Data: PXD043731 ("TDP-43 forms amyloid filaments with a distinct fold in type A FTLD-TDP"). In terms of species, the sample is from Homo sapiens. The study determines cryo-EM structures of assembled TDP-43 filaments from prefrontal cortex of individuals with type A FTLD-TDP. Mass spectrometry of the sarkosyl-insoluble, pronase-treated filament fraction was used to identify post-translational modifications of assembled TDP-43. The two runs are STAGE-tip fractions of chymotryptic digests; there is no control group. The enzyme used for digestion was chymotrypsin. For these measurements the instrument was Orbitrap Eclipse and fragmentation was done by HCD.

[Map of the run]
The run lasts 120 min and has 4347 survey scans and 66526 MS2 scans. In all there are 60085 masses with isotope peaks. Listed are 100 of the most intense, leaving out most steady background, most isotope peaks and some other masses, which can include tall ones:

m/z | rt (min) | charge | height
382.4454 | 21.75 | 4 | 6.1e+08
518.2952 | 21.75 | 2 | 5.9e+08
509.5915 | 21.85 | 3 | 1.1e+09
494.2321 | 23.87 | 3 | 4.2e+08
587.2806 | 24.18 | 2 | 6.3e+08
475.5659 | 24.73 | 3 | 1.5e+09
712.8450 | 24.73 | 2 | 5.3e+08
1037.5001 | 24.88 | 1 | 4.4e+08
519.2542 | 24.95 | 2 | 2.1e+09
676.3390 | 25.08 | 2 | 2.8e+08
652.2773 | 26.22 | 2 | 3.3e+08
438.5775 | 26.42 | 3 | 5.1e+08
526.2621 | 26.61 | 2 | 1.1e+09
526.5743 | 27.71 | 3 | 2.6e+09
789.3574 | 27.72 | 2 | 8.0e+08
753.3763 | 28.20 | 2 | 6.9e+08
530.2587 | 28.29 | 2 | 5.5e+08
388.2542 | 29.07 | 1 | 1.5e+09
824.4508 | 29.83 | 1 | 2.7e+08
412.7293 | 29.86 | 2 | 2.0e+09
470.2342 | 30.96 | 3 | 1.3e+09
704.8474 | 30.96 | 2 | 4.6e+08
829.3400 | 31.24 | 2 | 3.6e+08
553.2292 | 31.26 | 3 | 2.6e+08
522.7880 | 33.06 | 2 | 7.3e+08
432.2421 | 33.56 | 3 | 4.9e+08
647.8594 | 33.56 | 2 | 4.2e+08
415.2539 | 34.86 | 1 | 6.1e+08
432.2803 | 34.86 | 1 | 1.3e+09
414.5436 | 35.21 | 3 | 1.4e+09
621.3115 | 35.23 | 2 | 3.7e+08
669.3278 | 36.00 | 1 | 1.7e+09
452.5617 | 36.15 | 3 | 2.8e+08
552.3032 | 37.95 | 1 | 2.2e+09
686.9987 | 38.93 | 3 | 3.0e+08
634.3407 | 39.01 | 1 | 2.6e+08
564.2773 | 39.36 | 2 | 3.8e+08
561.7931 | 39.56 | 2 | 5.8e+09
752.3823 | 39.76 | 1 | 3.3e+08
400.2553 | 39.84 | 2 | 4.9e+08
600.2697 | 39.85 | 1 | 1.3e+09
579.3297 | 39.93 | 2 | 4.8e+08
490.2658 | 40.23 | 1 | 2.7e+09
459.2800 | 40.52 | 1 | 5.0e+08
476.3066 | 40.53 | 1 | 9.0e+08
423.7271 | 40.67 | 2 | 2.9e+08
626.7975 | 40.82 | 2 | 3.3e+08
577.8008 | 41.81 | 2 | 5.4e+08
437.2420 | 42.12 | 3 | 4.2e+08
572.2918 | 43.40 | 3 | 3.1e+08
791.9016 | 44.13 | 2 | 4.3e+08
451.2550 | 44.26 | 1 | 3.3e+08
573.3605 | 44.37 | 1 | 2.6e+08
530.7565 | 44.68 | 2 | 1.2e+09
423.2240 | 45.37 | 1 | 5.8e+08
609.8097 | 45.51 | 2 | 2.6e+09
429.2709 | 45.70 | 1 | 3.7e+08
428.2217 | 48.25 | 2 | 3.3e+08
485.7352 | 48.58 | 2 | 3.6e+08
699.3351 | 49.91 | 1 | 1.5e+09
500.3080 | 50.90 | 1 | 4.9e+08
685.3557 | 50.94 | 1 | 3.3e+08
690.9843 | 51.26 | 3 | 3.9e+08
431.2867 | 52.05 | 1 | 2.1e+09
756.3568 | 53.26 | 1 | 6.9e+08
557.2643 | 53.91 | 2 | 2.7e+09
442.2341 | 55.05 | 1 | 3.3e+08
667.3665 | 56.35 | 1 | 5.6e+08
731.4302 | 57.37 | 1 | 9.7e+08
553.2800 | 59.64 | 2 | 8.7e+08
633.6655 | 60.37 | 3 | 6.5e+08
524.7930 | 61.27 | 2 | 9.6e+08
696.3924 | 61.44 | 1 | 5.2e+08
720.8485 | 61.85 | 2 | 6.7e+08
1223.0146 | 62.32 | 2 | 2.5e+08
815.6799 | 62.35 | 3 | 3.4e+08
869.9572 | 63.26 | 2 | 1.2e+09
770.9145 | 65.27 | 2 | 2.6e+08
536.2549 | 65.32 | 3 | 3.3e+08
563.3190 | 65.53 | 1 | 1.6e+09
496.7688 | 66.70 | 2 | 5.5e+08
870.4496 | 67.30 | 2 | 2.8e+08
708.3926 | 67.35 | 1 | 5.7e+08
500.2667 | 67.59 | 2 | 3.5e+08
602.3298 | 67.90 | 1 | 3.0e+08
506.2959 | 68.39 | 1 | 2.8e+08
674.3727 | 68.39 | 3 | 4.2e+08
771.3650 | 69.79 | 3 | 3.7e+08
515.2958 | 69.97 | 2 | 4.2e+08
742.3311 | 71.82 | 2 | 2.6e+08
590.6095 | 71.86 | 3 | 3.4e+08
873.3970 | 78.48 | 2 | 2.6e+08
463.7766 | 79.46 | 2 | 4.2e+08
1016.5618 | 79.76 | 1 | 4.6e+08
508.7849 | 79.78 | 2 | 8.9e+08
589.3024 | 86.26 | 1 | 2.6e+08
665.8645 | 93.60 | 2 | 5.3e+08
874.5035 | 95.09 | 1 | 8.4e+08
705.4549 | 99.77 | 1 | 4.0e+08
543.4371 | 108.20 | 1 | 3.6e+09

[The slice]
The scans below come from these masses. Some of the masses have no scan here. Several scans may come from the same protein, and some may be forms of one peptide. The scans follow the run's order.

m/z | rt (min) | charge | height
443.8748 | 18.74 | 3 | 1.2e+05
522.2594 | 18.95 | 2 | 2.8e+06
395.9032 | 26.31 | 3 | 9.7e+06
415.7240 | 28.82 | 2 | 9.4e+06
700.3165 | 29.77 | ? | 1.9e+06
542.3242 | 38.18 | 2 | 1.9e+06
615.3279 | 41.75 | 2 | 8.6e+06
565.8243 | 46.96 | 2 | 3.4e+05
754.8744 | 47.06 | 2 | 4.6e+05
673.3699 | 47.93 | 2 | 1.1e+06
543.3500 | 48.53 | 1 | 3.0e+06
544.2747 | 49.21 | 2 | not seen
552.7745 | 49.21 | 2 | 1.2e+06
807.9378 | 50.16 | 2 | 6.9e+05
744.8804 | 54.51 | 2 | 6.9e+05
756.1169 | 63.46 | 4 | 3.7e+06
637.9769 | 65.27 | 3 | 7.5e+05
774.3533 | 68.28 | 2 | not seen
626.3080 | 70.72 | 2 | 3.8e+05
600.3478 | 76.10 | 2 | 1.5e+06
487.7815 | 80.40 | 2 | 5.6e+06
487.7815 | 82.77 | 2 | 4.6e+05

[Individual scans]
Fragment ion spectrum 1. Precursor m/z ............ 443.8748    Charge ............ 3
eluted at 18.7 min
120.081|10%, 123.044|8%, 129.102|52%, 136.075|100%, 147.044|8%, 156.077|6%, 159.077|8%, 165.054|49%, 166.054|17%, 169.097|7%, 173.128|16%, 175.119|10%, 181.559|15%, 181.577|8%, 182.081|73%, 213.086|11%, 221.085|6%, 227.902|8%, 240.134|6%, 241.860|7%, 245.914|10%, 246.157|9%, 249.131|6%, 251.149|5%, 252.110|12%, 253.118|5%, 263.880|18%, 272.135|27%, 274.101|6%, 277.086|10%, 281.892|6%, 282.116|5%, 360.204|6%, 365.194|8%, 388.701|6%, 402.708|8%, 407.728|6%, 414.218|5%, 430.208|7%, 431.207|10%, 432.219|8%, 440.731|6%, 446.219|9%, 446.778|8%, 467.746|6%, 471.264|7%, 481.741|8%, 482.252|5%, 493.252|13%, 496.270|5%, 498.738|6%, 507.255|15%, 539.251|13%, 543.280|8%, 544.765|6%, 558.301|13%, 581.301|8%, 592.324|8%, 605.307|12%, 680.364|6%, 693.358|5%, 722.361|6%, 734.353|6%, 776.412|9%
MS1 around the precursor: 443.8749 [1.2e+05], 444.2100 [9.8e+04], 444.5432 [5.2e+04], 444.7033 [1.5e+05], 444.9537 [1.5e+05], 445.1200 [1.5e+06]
Sequence: RDGTKM(ox)VSADAY (very high, 99%)
Assignments: imm Y = 136.075; y1 = 182.081; b2 = 272.135; b5 = 558.301; b10^2+ = 539.251; b8^2+ = 446.219; b7^2+ = 402.708; b9^2+ = 481.741; b4 = 430.208; internal DGT = 274.101; b3-H2O^2+ = 156.077; y2 = 253.118

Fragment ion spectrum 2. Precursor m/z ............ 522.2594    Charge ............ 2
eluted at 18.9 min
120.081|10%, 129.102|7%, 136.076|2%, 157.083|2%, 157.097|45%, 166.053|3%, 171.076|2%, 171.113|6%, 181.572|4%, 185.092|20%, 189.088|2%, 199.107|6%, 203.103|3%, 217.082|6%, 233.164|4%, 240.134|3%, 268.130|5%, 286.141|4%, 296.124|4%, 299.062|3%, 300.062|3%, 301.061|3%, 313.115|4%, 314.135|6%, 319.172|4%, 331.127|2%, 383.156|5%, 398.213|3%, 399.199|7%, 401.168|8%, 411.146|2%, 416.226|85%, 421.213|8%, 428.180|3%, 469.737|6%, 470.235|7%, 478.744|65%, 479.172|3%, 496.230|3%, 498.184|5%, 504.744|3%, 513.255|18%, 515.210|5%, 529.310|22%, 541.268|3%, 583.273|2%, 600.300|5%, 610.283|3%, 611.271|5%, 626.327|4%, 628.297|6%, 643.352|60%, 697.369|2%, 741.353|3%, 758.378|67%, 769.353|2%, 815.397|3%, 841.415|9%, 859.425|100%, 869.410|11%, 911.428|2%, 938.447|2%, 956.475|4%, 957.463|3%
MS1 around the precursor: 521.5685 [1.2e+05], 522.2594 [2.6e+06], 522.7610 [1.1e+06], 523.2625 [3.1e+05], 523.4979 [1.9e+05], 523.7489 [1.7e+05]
Sequence: SPTDNLPRGS (very high, 99%)
Assignments: y8 = 859.425; y4 = 416.226; y7 = 758.378; y9^2+ = 478.744; y6 = 643.352; a2 = 157.097; y5 = 529.310; b2 = 185.092; prec-H2O^2+ = 513.255; y8-H2O = 841.415; y8-H2O^2+ = 421.213; b4 = 401.168; y9-NH3^2+ = 470.235; y4-NH3 = 399.199; b9^2+ = 469.737; internal PT-CO = 171.113; internal PT = 199.107; internal PTD = 314.135; internal TD = 217.082; b6 = 628.297; b6-NH3 = 611.271; b4-H2O = 383.156; b5 = 515.210; b5-NH3 = 498.184; b3-H2O = 268.130; a6 = 600.300; internal TDN-H2O = 313.115; b3 = 286.141; y6-NH3 = 626.327; y9 = 956.475; internal PTD-H2O = 296.124; y3 = 319.172; y4-H2O = 398.213; y7-NH3 = 741.353; b6-H2O = 610.283; internal PTDN = 428.180; internal TD-CO = 189.088; internal TDN = 331.127

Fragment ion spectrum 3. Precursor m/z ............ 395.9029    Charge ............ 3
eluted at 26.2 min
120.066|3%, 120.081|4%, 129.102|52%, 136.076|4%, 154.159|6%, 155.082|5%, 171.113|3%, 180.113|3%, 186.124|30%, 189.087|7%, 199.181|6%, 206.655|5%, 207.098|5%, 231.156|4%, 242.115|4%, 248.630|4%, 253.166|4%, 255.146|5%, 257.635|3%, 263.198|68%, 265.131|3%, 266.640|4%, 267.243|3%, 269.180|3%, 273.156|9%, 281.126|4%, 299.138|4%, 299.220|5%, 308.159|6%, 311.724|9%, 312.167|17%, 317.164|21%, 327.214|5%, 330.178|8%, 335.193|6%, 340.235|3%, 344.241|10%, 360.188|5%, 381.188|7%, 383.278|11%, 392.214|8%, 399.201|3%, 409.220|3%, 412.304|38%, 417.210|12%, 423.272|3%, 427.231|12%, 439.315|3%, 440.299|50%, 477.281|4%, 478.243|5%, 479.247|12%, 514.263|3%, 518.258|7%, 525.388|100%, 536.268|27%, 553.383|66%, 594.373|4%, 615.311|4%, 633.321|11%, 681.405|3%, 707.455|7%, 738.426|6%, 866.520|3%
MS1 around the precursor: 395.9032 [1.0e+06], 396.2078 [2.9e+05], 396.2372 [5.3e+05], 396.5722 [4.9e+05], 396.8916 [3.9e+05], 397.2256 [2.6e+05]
Sequence: ILRGLPGSGKST (very high, 99%)
Assignments: a5 = 525.388; b5 = 553.383; b4 = 440.299; a4 = 412.304; y6 = 536.268; y7^2+ = 317.164; internal PGSGK = 427.231; y5 = 479.247; y7 = 633.321; b3 = 383.278; internal SGK = 273.156; internal GSGK = 330.178; y4 = 392.214; y6-H2O = 518.258; b7 = 707.455; y2-H2O = 189.087; y3 = 335.193; a2 = 199.181; y7-H2O^2+ = 308.159; internal SGKS = 360.188; internal LRG = 327.214; y2 = 207.098; internal SGK-H2O = 255.146; internal PGSG = 299.138; internal PGS = 242.115; y7-H2O = 615.311; y1 = 120.066; b4-NH3 = 423.272; internal PGSGKS = 514.263

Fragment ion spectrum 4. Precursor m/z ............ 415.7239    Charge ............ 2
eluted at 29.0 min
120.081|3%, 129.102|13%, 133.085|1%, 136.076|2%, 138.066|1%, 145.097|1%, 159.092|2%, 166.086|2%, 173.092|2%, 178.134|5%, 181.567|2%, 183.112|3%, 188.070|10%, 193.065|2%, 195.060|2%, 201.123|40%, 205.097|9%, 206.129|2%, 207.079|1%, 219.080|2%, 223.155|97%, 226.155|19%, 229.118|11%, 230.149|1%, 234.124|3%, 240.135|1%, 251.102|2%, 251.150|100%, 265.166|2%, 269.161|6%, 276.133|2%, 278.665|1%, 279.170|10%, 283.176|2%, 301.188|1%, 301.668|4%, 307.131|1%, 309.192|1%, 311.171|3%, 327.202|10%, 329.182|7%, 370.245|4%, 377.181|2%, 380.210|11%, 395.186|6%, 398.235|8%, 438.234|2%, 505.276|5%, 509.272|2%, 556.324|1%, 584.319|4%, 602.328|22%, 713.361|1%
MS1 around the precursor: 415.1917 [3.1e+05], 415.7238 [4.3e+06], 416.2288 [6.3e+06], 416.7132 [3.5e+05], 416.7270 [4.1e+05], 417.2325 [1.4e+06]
Sequence: VEPKTAW (very high, 99%)
Assignments: a2 = 201.123; y5 = 602.328; b2 = 229.118; internal PKT = 327.202; y1 = 205.097; y4 = 505.276; y5^2+ = 301.668; y5-H2O = 584.319; imm W = 159.092; y3 = 377.181; y2 = 276.133; internal KTA-H2O = 283.176; y6-H2O = 713.361; internal PKT-H2O = 309.192; internal KTA = 301.188

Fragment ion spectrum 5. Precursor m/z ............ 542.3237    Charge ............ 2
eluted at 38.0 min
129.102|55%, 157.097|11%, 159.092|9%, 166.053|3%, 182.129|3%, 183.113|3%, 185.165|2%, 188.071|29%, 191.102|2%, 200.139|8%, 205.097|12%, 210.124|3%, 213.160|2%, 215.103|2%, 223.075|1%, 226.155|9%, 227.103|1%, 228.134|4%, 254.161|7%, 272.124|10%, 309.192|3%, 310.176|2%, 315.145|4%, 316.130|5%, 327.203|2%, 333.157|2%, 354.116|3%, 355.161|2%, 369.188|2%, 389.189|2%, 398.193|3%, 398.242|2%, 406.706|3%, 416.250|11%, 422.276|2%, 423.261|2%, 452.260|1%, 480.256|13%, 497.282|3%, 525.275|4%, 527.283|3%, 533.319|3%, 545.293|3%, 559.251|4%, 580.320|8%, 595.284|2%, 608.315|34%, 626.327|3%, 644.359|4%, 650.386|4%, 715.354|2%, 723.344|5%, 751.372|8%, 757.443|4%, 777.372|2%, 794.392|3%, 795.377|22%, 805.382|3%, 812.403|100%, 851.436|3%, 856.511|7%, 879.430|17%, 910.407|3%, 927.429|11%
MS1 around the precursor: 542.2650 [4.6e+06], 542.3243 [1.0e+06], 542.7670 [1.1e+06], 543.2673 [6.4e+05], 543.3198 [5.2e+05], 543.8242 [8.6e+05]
Sequence: QVVLVEPKTA (high, 90%)
Assignments: y4 = 416.250; a2 = 200.139; y8 = 856.511; b6-H2O = 650.386; b2 = 228.134; y6 = 644.359; y7 = 757.443; y5 = 545.293; y5-H2O = 527.283; b2-H2O = 210.124; prec-H2O^2+ = 533.319; b3-H2O = 309.192; b3 = 327.203; b3-NH3 = 310.176; b4-NH3 = 423.261; b4-H2O = 422.276; y2 = 191.102; y4-H2O = 398.242

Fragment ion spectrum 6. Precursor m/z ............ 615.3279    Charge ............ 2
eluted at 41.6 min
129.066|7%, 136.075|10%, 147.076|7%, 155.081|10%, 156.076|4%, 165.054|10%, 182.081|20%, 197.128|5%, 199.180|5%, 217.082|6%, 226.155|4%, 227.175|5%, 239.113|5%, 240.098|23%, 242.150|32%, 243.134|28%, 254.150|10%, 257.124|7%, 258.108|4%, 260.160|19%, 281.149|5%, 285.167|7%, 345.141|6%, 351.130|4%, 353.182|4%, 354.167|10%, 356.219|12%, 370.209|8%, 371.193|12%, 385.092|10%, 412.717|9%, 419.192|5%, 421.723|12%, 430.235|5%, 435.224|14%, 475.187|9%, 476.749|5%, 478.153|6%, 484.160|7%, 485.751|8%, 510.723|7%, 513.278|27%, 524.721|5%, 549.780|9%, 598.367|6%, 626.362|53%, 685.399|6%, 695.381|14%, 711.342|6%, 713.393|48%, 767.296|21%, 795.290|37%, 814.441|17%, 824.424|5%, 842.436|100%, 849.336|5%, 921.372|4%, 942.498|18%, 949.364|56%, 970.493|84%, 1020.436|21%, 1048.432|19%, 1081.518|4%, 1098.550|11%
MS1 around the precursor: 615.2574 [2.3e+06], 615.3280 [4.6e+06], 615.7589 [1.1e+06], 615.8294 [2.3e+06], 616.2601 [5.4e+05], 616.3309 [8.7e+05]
Sequence: GARVELSEQQL (very high, 99%)
Assignments: b8 = 842.436; b9 = 970.493; b6 = 626.362; b7 = 713.393; y2-H2O = 242.150; y2-NH3 = 243.134; b5 = 513.278; internal EQ-H2O = 240.098; y2 = 260.160; a9 = 942.498; a8 = 814.441; b7-H2O = 695.381; y3-NH3 = 371.193; b8^2+ = 421.723; b10 = 1098.550; b8-H2O^2+ = 412.717; b10^2+ = 549.780; b9^2+ = 485.751; y3-H2O = 370.209; internal QQ = 257.124; b3 = 285.167; b2 = 129.066; internal SE = 217.082; internal SEQ = 345.141; a7 = 685.399; a6 = 598.367; b9-H2O^2+ = 476.749; b8-H2O = 824.424; internal EQ = 258.108; b10-NH3 = 1081.518

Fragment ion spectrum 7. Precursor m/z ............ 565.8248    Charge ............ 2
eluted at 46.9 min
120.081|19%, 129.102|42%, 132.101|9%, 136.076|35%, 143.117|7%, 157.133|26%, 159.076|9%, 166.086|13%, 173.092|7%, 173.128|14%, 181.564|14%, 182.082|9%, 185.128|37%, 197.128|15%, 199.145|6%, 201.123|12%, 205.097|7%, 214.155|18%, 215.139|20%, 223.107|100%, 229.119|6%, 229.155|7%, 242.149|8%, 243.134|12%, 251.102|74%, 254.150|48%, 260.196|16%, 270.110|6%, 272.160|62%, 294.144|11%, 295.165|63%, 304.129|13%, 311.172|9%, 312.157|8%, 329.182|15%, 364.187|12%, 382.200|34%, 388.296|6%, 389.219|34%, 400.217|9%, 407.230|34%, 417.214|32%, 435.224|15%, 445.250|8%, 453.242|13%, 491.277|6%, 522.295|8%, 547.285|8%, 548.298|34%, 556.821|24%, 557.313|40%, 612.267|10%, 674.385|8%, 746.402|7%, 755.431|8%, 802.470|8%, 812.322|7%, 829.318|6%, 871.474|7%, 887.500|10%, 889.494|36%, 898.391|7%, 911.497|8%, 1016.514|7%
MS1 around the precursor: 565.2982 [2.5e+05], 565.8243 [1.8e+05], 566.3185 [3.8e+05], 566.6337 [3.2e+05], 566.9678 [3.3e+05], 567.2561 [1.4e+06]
Sequence: QLSADDLKKL (very high, 99%)
Assignments: prec-NH3^2+ = 557.313; y8 = 889.494; prec-H2O^2+ = 556.821; a2 = 214.155; y2 = 260.196; b3 = 329.182; b6-H2O = 612.267; y1 = 132.101; b3-H2O = 311.172; b4 = 400.217; b2 = 242.149; y8^2+ = 445.250; b3-NH3 = 312.157; y7 = 802.470; y3 = 388.296

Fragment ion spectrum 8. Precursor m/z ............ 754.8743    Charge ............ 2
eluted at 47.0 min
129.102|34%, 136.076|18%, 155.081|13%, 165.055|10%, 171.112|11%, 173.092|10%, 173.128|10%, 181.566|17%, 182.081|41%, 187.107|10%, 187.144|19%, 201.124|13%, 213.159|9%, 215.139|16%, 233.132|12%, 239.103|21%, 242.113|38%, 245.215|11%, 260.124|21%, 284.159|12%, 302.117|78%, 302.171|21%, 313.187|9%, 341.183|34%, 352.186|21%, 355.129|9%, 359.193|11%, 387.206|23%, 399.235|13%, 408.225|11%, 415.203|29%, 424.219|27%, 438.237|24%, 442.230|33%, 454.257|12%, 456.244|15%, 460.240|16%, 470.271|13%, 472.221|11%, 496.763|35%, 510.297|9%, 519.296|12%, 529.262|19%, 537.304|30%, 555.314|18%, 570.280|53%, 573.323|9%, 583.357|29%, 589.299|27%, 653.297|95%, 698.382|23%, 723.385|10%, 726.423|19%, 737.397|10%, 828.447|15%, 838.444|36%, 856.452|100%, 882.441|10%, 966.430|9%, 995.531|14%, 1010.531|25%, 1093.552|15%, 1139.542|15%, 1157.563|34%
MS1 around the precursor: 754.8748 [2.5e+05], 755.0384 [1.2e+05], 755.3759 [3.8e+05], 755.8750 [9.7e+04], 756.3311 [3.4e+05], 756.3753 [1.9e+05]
Sequence: AGAKAALDGTPGM(ox)IGY (very high, 98%)
Assignments: b10 = 856.452; y6 = 653.297; internal PGM(ox) = 302.117; b13-H2O^2+ = 570.280; y1 = 182.081; b10-H2O = 838.444; b12-H2O^2+ = 496.763; b13 = 1157.563; b8-NH3^2+ = 341.183; internal PGM(ox)I = 415.203; b7 = 583.357; y6-CH4SO = 589.299; b12 = 1010.531; b8 = 698.382; y2 = 239.103; y3 = 352.186; imm Y = 136.076; b13-H2O = 1139.542; b5 = 399.235; b6 = 470.271; internal PG = 155.081; internal PGM(ox)IG = 472.221; internal IG = 171.112; b9-H2O = 737.397

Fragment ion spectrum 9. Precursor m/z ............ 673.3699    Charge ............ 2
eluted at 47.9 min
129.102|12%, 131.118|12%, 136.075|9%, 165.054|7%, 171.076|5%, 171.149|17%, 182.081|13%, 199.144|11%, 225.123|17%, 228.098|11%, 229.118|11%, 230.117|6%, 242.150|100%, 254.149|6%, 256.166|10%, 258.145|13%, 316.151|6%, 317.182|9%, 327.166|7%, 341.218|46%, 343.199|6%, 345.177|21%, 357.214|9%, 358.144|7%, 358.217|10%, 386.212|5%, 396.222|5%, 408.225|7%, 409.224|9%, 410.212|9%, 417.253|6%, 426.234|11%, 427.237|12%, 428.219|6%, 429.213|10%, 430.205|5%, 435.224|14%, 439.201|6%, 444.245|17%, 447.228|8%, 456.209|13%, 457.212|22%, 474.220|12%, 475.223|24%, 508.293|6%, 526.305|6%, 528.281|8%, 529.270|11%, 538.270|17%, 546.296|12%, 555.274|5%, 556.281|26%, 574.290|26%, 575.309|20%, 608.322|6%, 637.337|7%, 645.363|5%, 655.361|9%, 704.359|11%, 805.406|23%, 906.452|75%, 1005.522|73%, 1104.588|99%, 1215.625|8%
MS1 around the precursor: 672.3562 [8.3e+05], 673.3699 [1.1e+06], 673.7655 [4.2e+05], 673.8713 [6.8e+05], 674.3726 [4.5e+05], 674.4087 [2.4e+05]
Sequence: IQVVTTEGRTEL (very high, 99%)
Assignments: b2 = 242.150; y10 = 1104.588; y8 = 906.452; y9 = 1005.522; b3 = 341.218; y7 = 805.406; b2-NH3 = 225.123; internal VV-CO = 171.149; internal VV = 199.144; y6 = 704.359; y11-NH3 = 1215.625

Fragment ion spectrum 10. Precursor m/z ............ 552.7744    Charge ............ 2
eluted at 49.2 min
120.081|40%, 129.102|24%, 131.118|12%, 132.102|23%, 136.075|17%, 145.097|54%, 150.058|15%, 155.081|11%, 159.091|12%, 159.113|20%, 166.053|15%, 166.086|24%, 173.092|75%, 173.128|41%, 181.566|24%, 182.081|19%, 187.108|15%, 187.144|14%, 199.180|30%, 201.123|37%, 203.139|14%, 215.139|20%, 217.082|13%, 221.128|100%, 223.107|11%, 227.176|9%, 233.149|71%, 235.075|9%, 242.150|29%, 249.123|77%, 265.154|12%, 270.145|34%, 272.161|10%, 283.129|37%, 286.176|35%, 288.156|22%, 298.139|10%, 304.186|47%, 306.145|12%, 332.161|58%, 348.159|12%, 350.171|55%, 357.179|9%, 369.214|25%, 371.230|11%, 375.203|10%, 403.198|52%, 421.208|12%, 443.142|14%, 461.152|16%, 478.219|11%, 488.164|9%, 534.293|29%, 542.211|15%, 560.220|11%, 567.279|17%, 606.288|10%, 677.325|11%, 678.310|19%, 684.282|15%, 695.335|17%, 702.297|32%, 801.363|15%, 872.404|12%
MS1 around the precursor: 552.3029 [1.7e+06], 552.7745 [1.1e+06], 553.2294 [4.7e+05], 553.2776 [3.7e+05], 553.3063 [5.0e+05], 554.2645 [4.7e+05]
Sequence: LQDEDTVATL (very high, 99%)
Assignments: y2 = 233.149; y3 = 304.186; y3-H2O = 286.176; b6 = 702.297; b2 = 242.150; y1 = 132.102; y2-H2O = 215.139; b7 = 801.363; b6-H2O = 684.282; b8 = 872.404; b3 = 357.179

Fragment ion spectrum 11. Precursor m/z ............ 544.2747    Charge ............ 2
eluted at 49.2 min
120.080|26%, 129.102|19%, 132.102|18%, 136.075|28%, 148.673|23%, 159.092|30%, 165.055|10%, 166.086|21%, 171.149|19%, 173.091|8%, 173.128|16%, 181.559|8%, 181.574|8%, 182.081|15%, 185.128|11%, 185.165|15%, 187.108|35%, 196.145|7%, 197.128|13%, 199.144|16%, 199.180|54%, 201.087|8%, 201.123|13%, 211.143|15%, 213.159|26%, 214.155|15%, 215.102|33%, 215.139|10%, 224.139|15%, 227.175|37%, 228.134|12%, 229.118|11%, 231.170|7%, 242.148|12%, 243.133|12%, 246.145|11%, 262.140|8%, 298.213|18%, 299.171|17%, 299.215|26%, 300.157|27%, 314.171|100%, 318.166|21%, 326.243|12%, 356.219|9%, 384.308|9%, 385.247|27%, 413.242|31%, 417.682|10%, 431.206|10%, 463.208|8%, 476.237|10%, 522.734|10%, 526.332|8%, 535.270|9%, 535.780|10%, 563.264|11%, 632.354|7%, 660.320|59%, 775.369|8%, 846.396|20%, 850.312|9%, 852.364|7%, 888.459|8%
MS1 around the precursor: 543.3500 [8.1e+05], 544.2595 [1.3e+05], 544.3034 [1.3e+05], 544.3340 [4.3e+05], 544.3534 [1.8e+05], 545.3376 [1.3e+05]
Sequence: QLWPSDVDK (high, 95%)
Assignments: y6 = 660.320; imm W = 159.092; y7 = 846.396; y1-H2O = 129.102; a2 = 214.155; b2-H2O = 224.139; b2 = 242.148; y5 = 563.264; y4 = 476.237; prec-H2O^2+ = 535.270; y2 = 262.140

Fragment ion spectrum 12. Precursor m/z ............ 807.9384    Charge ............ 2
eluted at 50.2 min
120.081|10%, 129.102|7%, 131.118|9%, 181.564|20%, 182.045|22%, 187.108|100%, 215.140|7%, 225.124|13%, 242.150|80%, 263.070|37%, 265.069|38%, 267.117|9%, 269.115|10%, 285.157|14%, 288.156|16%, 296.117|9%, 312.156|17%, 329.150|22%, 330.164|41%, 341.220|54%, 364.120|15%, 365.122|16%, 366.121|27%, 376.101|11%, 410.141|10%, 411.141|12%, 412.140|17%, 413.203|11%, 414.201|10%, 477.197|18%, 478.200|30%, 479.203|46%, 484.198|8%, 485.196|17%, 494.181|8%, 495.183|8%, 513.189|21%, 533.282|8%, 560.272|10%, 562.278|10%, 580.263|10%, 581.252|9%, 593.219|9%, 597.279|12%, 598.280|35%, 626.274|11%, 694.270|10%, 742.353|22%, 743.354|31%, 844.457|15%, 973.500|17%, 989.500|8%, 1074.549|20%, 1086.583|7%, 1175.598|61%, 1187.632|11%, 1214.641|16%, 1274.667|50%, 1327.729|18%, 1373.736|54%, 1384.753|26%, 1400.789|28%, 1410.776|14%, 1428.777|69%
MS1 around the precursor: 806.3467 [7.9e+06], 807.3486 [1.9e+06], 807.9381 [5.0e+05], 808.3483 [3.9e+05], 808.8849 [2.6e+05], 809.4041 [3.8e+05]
Against scan 9, the neutral mass is about 269.14 Da heavier. Shared peaks include scan 9's b2 and b3. Shifted by that mass: scan 9's y6 to 973.500 (y9 here), y7 to 1074.549 (y10 here), y8 to 1175.598 (y11 here), y9 to 1274.667 (y12 here), y10 to 1373.736 (y13 here).
Sequence: IQVVTTEGRTELTPA (very high, 99%)
Assignments: y2 = 187.108; b2 = 242.150; b13 = 1428.777; y11 = 1175.598; y13 = 1373.736; b3 = 341.220; y12 = 1274.667; a13 = 1400.789; y10 = 1074.549; b12 = 1327.729; y9 = 973.500; b11 = 1214.641; y3 = 288.156; y8 = 844.457; b13-H2O = 1410.776; b2-NH3 = 225.124; internal LT = 215.140

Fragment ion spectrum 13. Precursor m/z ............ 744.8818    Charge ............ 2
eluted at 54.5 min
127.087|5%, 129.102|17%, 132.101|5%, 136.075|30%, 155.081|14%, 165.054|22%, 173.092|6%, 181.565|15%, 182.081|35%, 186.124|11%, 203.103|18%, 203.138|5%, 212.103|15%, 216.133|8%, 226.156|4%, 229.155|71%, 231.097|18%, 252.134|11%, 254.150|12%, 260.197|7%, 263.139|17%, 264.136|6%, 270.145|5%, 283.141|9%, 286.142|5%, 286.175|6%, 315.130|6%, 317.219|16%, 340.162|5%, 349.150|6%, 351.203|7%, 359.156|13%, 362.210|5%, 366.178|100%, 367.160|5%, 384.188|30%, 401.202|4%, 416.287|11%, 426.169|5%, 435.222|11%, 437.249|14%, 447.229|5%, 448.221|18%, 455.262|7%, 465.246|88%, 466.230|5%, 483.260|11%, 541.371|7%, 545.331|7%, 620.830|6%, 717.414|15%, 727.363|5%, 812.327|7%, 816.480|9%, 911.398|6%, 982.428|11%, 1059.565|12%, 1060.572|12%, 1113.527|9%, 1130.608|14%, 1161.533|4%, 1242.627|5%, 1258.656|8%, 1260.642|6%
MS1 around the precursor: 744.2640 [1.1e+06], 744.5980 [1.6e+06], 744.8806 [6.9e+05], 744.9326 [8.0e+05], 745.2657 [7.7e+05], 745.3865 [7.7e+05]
Sequence: TEQADQVTAEVGKL (very high, 99%)
Assignments: b2 = 231.097; a2 = 203.103; y3 = 317.219; y7 = 717.414; y11 = 1130.608; b3 = 359.156; y10 isotope = 1060.572; y10 = 1059.565; y4 = 416.287; y8 = 816.480; y12 = 1258.656; y5 = 545.331; y2 = 260.197; y12-H2O^2+ = 620.830; y1 = 132.101

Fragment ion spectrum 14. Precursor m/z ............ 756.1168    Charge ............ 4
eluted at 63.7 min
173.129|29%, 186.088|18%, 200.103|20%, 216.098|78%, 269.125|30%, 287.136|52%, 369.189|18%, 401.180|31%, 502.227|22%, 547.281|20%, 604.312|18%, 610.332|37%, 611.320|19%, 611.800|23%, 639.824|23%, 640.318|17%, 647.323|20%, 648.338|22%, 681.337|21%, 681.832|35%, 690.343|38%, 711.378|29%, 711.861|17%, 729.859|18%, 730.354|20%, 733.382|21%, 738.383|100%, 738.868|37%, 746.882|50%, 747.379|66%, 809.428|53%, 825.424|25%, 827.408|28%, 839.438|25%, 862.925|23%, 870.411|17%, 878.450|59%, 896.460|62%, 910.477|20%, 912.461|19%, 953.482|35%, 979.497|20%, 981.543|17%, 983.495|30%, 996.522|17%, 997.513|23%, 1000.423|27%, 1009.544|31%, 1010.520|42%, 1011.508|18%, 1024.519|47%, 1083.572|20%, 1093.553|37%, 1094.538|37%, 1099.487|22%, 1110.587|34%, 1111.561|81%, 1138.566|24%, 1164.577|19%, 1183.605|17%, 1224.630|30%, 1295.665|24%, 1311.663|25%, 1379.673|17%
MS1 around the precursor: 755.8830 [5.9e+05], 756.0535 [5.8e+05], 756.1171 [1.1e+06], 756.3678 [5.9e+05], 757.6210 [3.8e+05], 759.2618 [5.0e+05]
Sequence: unassigned

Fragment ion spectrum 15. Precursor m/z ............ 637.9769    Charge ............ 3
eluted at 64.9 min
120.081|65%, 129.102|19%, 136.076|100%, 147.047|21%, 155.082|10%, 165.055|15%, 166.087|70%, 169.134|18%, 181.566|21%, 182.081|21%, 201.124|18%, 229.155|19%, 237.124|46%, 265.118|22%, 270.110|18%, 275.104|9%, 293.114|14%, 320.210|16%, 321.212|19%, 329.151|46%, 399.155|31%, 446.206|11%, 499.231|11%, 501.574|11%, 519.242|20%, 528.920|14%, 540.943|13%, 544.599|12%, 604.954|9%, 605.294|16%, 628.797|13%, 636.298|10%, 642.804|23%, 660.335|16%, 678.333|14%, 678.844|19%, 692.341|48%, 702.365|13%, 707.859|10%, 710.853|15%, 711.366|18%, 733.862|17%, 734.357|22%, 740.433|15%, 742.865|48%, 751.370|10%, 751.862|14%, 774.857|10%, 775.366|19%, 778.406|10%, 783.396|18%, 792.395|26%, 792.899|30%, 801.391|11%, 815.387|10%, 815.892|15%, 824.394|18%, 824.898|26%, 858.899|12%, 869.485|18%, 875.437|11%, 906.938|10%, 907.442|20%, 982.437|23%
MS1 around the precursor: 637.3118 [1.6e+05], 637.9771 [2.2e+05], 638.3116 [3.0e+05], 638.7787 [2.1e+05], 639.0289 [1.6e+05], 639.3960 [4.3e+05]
Sequence: VPGDEPREKM(ox)DLVTYF (high, 90%)
Assignments: imm Y = 136.076; y1 = 166.087; imm F = 120.081; b12^2+ = 692.341; y2 = 329.151; internal PGDE = 399.155; b14^2+ isotope = 792.899; b14^2+ = 792.395; b7-NH3 = 734.357; y15^2+ isotope = 907.442; b14-H2O^2+ = 783.396; a2 = 169.134; internal PGD = 270.110; y15^3+ isotope = 605.294; y15^2+ = 906.938; b7 = 751.370; y11^2+ = 707.859; y15^3+ = 604.954

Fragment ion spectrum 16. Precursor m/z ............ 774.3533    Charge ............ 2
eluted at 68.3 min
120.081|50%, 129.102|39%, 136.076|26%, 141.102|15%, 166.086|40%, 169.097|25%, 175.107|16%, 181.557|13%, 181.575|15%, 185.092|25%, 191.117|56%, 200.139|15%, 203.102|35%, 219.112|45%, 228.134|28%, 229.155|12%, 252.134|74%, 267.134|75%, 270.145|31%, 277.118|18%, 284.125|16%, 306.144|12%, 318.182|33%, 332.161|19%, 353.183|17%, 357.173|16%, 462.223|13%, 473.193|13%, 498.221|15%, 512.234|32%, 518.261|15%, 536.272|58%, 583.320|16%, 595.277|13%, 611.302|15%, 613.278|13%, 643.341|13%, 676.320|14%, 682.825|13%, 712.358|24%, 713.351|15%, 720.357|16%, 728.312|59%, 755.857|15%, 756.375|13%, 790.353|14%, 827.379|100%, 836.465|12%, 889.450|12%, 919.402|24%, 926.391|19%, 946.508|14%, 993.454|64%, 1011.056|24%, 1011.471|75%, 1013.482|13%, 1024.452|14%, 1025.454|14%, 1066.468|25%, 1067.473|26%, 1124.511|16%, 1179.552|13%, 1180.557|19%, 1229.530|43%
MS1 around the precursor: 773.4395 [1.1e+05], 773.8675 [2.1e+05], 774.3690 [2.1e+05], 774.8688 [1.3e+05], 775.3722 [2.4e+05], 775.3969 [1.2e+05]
Sequence: no peptide assigned

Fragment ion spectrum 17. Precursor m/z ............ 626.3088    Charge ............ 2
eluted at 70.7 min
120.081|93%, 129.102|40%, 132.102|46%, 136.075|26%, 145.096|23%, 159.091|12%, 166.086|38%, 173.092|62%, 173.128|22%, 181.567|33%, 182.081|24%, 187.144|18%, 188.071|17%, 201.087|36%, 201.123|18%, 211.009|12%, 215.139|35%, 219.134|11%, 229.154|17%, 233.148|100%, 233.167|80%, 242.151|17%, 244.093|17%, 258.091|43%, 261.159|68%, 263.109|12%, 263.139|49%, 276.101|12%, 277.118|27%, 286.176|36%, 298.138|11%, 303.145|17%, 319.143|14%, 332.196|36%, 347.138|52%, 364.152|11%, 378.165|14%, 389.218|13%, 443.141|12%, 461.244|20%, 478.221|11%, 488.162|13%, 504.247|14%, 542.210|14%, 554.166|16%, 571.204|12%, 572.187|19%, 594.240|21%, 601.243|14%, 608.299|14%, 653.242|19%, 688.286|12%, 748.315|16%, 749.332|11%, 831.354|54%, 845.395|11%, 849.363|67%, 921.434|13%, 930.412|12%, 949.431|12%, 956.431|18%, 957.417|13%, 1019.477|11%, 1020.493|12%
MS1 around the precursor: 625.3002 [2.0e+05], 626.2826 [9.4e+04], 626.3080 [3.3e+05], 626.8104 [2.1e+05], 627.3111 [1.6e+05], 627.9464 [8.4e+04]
Relative to scan 10, this peptide measures about 147.07 Da heavier. The peaks in common include scan 10's y1 and y2. Moved by the same mass: that scan's b2 to 389.218 (b3 here), b3 to 504.247 (b4 here), b6 to 849.363 (b7 here), b8 to 1019.477 (b9 here).
Sequence: FLQDEDTVATL (very high, 99%)
Assignments: y2 = 233.148; imm F = 120.081; a2 = 233.167; b2 = 261.159; b7 = 849.363; b7-H2O = 831.354; y1 = 132.102; y3-H2O = 286.176; y2-H2O = 215.139; b6 = 748.315; b4 = 504.247; b3 = 389.218; internal QDED = 488.162; b8-H2O = 930.412; b9 = 1019.477; y8-H2O = 845.395

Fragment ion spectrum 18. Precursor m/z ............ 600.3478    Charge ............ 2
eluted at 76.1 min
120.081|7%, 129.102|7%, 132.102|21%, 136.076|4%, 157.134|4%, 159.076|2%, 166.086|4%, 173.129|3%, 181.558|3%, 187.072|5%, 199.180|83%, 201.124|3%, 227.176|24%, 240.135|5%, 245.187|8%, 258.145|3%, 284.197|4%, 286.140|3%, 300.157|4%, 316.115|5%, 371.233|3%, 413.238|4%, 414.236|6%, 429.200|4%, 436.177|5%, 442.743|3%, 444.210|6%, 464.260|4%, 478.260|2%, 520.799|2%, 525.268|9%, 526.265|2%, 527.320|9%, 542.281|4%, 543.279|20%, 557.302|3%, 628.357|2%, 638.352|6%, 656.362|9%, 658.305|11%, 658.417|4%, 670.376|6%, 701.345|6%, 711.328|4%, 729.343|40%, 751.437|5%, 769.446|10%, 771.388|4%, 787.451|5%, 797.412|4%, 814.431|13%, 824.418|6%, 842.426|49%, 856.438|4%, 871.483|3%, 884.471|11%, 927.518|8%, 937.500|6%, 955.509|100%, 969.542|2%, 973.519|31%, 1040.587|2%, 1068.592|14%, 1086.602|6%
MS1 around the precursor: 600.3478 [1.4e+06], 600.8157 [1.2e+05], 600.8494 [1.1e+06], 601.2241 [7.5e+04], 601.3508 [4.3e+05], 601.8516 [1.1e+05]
Sequence: LLGEEKVDAIL (very high, 99%)
Assignments: b9 = 955.509; a2 = 199.180; y9 = 973.519; b2 = 227.176; y1 = 132.102; b10 = 1068.592; b8 = 884.471; b7 = 769.446; y2 = 245.187; a9 = 927.518; internal KVDA = 414.236; b9-H2O = 937.500; internal GEEK = 444.210; b6 = 670.376; y10 = 1086.602; internal EK-H2O = 240.135; internal GE = 187.072; y7 = 787.451; b7-H2O = 751.437; internal GEE = 316.115; b5 = 542.281; b3 = 284.197; internal LGEE = 429.200; internal LGE = 300.157; y6 = 658.417; b4 = 413.238; b8^2+ = 442.743; internal EK = 258.145; internal VDA = 286.140; internal GE-CO = 159.076; b9^2+ = 478.260

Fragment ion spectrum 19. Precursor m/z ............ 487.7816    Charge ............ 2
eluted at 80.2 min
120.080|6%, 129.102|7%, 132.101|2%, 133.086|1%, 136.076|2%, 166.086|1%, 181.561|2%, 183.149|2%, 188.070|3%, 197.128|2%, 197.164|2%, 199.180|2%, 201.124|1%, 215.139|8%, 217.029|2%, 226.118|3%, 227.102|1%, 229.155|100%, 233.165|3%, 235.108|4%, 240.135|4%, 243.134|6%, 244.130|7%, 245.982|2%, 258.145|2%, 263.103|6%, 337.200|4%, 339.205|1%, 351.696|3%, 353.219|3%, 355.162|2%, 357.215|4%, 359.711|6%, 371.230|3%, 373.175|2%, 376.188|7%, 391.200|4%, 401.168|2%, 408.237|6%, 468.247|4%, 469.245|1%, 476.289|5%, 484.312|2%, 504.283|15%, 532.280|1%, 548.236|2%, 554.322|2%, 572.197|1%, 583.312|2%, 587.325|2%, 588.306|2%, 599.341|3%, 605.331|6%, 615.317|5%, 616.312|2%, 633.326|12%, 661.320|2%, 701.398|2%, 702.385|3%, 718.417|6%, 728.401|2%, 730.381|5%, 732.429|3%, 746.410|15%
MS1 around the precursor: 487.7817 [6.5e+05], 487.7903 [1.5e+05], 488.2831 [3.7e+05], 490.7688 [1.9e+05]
Sequence: LEKDFLPL (very high, 99%)
Assignments: y2 = 229.155; b6 = 746.410; internal KDFL = 504.283; b5 = 633.326; a2 = 215.139; internal KD = 244.130; internal DFL = 376.188; a5 = 605.331; imm F = 120.080; a6 = 718.417; b2 = 243.134; internal DF = 263.103; b5-H2O = 615.317; b4-H2O = 468.247; internal EK-H2O = 240.135; internal DF-CO = 235.108; internal KDF = 391.200; b3 = 371.230; b3-H2O = 353.219; y6 = 732.429; internal EKD-H2O = 355.162; b6-H2O = 728.401; y1 = 132.101; internal EK = 258.145; internal EKD = 373.175

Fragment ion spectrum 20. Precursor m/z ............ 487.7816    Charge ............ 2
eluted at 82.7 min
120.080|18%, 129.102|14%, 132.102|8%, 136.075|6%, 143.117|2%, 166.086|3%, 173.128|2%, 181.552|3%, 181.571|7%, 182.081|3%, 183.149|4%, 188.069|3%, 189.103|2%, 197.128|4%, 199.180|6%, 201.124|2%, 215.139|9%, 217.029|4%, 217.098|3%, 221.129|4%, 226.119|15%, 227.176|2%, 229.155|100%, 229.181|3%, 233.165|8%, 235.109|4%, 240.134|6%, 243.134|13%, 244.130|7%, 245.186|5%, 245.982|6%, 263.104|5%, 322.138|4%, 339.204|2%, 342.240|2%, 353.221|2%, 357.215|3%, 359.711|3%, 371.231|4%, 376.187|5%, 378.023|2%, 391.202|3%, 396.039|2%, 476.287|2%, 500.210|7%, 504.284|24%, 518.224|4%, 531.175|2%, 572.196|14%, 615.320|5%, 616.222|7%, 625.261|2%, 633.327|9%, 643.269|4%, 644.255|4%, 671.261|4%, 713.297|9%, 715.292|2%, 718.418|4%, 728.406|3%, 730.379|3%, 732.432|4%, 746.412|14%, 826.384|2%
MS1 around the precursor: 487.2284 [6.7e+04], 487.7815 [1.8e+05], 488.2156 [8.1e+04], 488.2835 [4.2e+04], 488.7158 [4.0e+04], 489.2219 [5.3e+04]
Same precursor as scan 19, but 3 min later. The peaks in common include scan 19's b2, b3, b5, b6, y1, y2 and y6.
Sequence: LEKDFLPL (very high, 98%)
Assignments: y2 = 229.155; internal KDFL = 504.284; imm F = 120.080; b6 = 746.412; b2 = 243.134; b5 = 633.327; a2 = 215.139; y1 = 132.102; internal KD = 244.130; internal DFL = 376.187; internal DF = 263.104; b5-H2O = 615.320; a6 = 718.418; y6 = 732.432; b3 = 371.231; internal DF-CO = 235.109; b6-H2O = 728.406; internal KDF = 391.202; y3 = 342.240; b3-H2O = 353.221

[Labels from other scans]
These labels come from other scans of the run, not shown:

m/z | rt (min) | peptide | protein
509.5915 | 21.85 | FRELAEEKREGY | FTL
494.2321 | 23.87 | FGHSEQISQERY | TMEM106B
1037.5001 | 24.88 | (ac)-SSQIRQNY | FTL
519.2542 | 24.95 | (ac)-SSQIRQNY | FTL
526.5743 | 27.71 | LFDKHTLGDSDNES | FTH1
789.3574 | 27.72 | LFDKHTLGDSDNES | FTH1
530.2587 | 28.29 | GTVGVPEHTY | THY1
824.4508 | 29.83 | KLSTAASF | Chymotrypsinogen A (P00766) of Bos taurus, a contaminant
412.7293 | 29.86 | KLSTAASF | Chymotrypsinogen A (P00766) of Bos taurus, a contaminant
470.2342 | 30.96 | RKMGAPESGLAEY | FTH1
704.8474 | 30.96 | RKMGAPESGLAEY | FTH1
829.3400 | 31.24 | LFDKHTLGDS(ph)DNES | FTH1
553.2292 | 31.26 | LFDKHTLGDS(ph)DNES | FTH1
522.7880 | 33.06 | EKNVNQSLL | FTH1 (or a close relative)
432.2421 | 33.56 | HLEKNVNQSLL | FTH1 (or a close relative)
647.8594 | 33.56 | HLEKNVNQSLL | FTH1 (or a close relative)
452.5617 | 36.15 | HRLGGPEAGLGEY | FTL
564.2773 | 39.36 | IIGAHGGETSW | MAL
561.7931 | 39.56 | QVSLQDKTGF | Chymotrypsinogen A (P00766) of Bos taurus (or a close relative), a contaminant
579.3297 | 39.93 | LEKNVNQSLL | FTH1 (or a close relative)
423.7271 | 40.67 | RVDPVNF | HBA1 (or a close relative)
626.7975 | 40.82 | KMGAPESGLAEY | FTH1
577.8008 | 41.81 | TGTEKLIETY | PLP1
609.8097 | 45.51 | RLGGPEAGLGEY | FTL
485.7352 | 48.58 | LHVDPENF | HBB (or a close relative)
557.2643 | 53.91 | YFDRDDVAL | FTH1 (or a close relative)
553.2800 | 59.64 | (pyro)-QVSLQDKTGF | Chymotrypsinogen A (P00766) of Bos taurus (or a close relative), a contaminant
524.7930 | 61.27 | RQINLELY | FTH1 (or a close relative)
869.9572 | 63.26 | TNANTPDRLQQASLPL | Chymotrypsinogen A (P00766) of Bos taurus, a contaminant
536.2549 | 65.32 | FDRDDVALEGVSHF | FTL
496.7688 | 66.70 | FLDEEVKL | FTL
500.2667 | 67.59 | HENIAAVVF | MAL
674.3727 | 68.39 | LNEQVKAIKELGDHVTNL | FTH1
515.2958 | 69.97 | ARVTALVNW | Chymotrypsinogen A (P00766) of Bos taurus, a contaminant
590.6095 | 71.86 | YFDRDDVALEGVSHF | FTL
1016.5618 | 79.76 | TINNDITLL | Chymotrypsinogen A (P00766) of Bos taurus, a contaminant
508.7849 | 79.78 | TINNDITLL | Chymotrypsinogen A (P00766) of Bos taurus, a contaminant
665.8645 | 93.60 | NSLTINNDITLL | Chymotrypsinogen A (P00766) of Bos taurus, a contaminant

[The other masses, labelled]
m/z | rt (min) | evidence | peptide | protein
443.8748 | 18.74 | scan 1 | RDGTKM(ox)VSADAY | CNP
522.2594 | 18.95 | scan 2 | SPTDNLPRGS | CNP
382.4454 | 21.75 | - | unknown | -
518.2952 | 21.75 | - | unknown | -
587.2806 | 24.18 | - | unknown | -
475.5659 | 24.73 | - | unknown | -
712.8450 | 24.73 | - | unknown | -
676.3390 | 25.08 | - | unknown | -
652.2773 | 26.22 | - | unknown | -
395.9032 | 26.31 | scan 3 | ILRGLPGSGKST | CNP
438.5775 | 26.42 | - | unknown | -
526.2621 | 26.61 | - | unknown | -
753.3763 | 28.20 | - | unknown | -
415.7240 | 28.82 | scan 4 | VEPKTAW | CNP
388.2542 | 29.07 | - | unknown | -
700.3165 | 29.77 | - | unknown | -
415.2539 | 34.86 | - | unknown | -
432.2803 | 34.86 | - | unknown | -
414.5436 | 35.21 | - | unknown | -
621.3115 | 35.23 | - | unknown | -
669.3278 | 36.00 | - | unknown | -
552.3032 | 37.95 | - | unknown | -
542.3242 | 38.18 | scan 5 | QVVLVEPKTA | CNP
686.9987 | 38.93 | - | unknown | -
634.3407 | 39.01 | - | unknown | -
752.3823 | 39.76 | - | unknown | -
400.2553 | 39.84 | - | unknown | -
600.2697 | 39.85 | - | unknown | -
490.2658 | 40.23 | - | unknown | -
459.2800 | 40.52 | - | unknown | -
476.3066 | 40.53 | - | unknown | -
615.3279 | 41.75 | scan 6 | GARVELSEQQL | CNP
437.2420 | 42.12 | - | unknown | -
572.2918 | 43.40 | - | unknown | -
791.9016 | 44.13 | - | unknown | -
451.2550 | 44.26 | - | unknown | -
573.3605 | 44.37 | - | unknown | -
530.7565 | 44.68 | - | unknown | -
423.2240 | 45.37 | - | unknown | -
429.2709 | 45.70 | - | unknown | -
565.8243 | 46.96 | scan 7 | QLSADDLKKL | CNP
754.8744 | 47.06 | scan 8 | AGAKAALDGTPGM(ox)IGY | QDPR
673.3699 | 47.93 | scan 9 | IQVVTTEGRTEL | QDPR
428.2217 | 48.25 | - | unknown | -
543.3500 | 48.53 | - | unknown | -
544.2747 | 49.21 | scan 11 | QLWPSDVDK | CNP
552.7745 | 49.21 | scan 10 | LQDEDTVATL | CNP
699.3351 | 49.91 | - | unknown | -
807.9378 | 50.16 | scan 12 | IQVVTTEGRTELTPA | QDPR
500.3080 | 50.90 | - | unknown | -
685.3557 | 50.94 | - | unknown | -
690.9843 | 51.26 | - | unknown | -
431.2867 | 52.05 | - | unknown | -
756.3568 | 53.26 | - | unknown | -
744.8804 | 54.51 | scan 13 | TEQADQVTAEVGKL | QDPR
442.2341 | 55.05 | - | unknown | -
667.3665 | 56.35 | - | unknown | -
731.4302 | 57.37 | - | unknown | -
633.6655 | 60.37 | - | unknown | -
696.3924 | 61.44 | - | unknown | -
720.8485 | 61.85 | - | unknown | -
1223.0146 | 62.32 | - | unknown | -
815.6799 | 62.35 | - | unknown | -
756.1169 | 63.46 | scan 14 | unknown | -
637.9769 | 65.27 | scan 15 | VPGDEPREKM(ox)DLVTYF | CNP
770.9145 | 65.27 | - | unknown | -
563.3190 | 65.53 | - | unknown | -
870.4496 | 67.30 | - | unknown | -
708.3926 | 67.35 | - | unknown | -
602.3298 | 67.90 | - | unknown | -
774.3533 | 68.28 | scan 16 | unknown | -
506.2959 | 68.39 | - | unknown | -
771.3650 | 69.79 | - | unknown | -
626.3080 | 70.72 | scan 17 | FLQDEDTVATL | CNP
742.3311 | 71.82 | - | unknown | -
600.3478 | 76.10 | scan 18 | LLGEEKVDAIL | QDPR
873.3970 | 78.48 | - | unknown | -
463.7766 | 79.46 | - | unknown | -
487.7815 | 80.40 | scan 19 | LEKDFLPL | CNP
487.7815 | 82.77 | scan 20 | LEKDFLPL | CNP
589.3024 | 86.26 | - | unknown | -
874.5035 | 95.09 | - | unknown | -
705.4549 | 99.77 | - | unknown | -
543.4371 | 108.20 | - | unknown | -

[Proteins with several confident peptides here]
- Scans 1, 2, 3, 4, 5, 6, 7, 10, 11, 15, 17, 19 and 20: 12 peptides of 2',3'-cyclic-nucleotide 3'-phosphodiesterase (CNP, P09543). These scans cover residues 36-46, 54-65, 75-86, 144-154, 168-177, 181-188, 227-242, 297-316 and 318-327 of its 421 residues.
- Scans 8, 9, 12, 13 and 18: 5 peptides of Dihydropteridine reductase (QDPR, P09417). These scans cover residues 61-84, 135-150 and 228-242 of its 244 residues.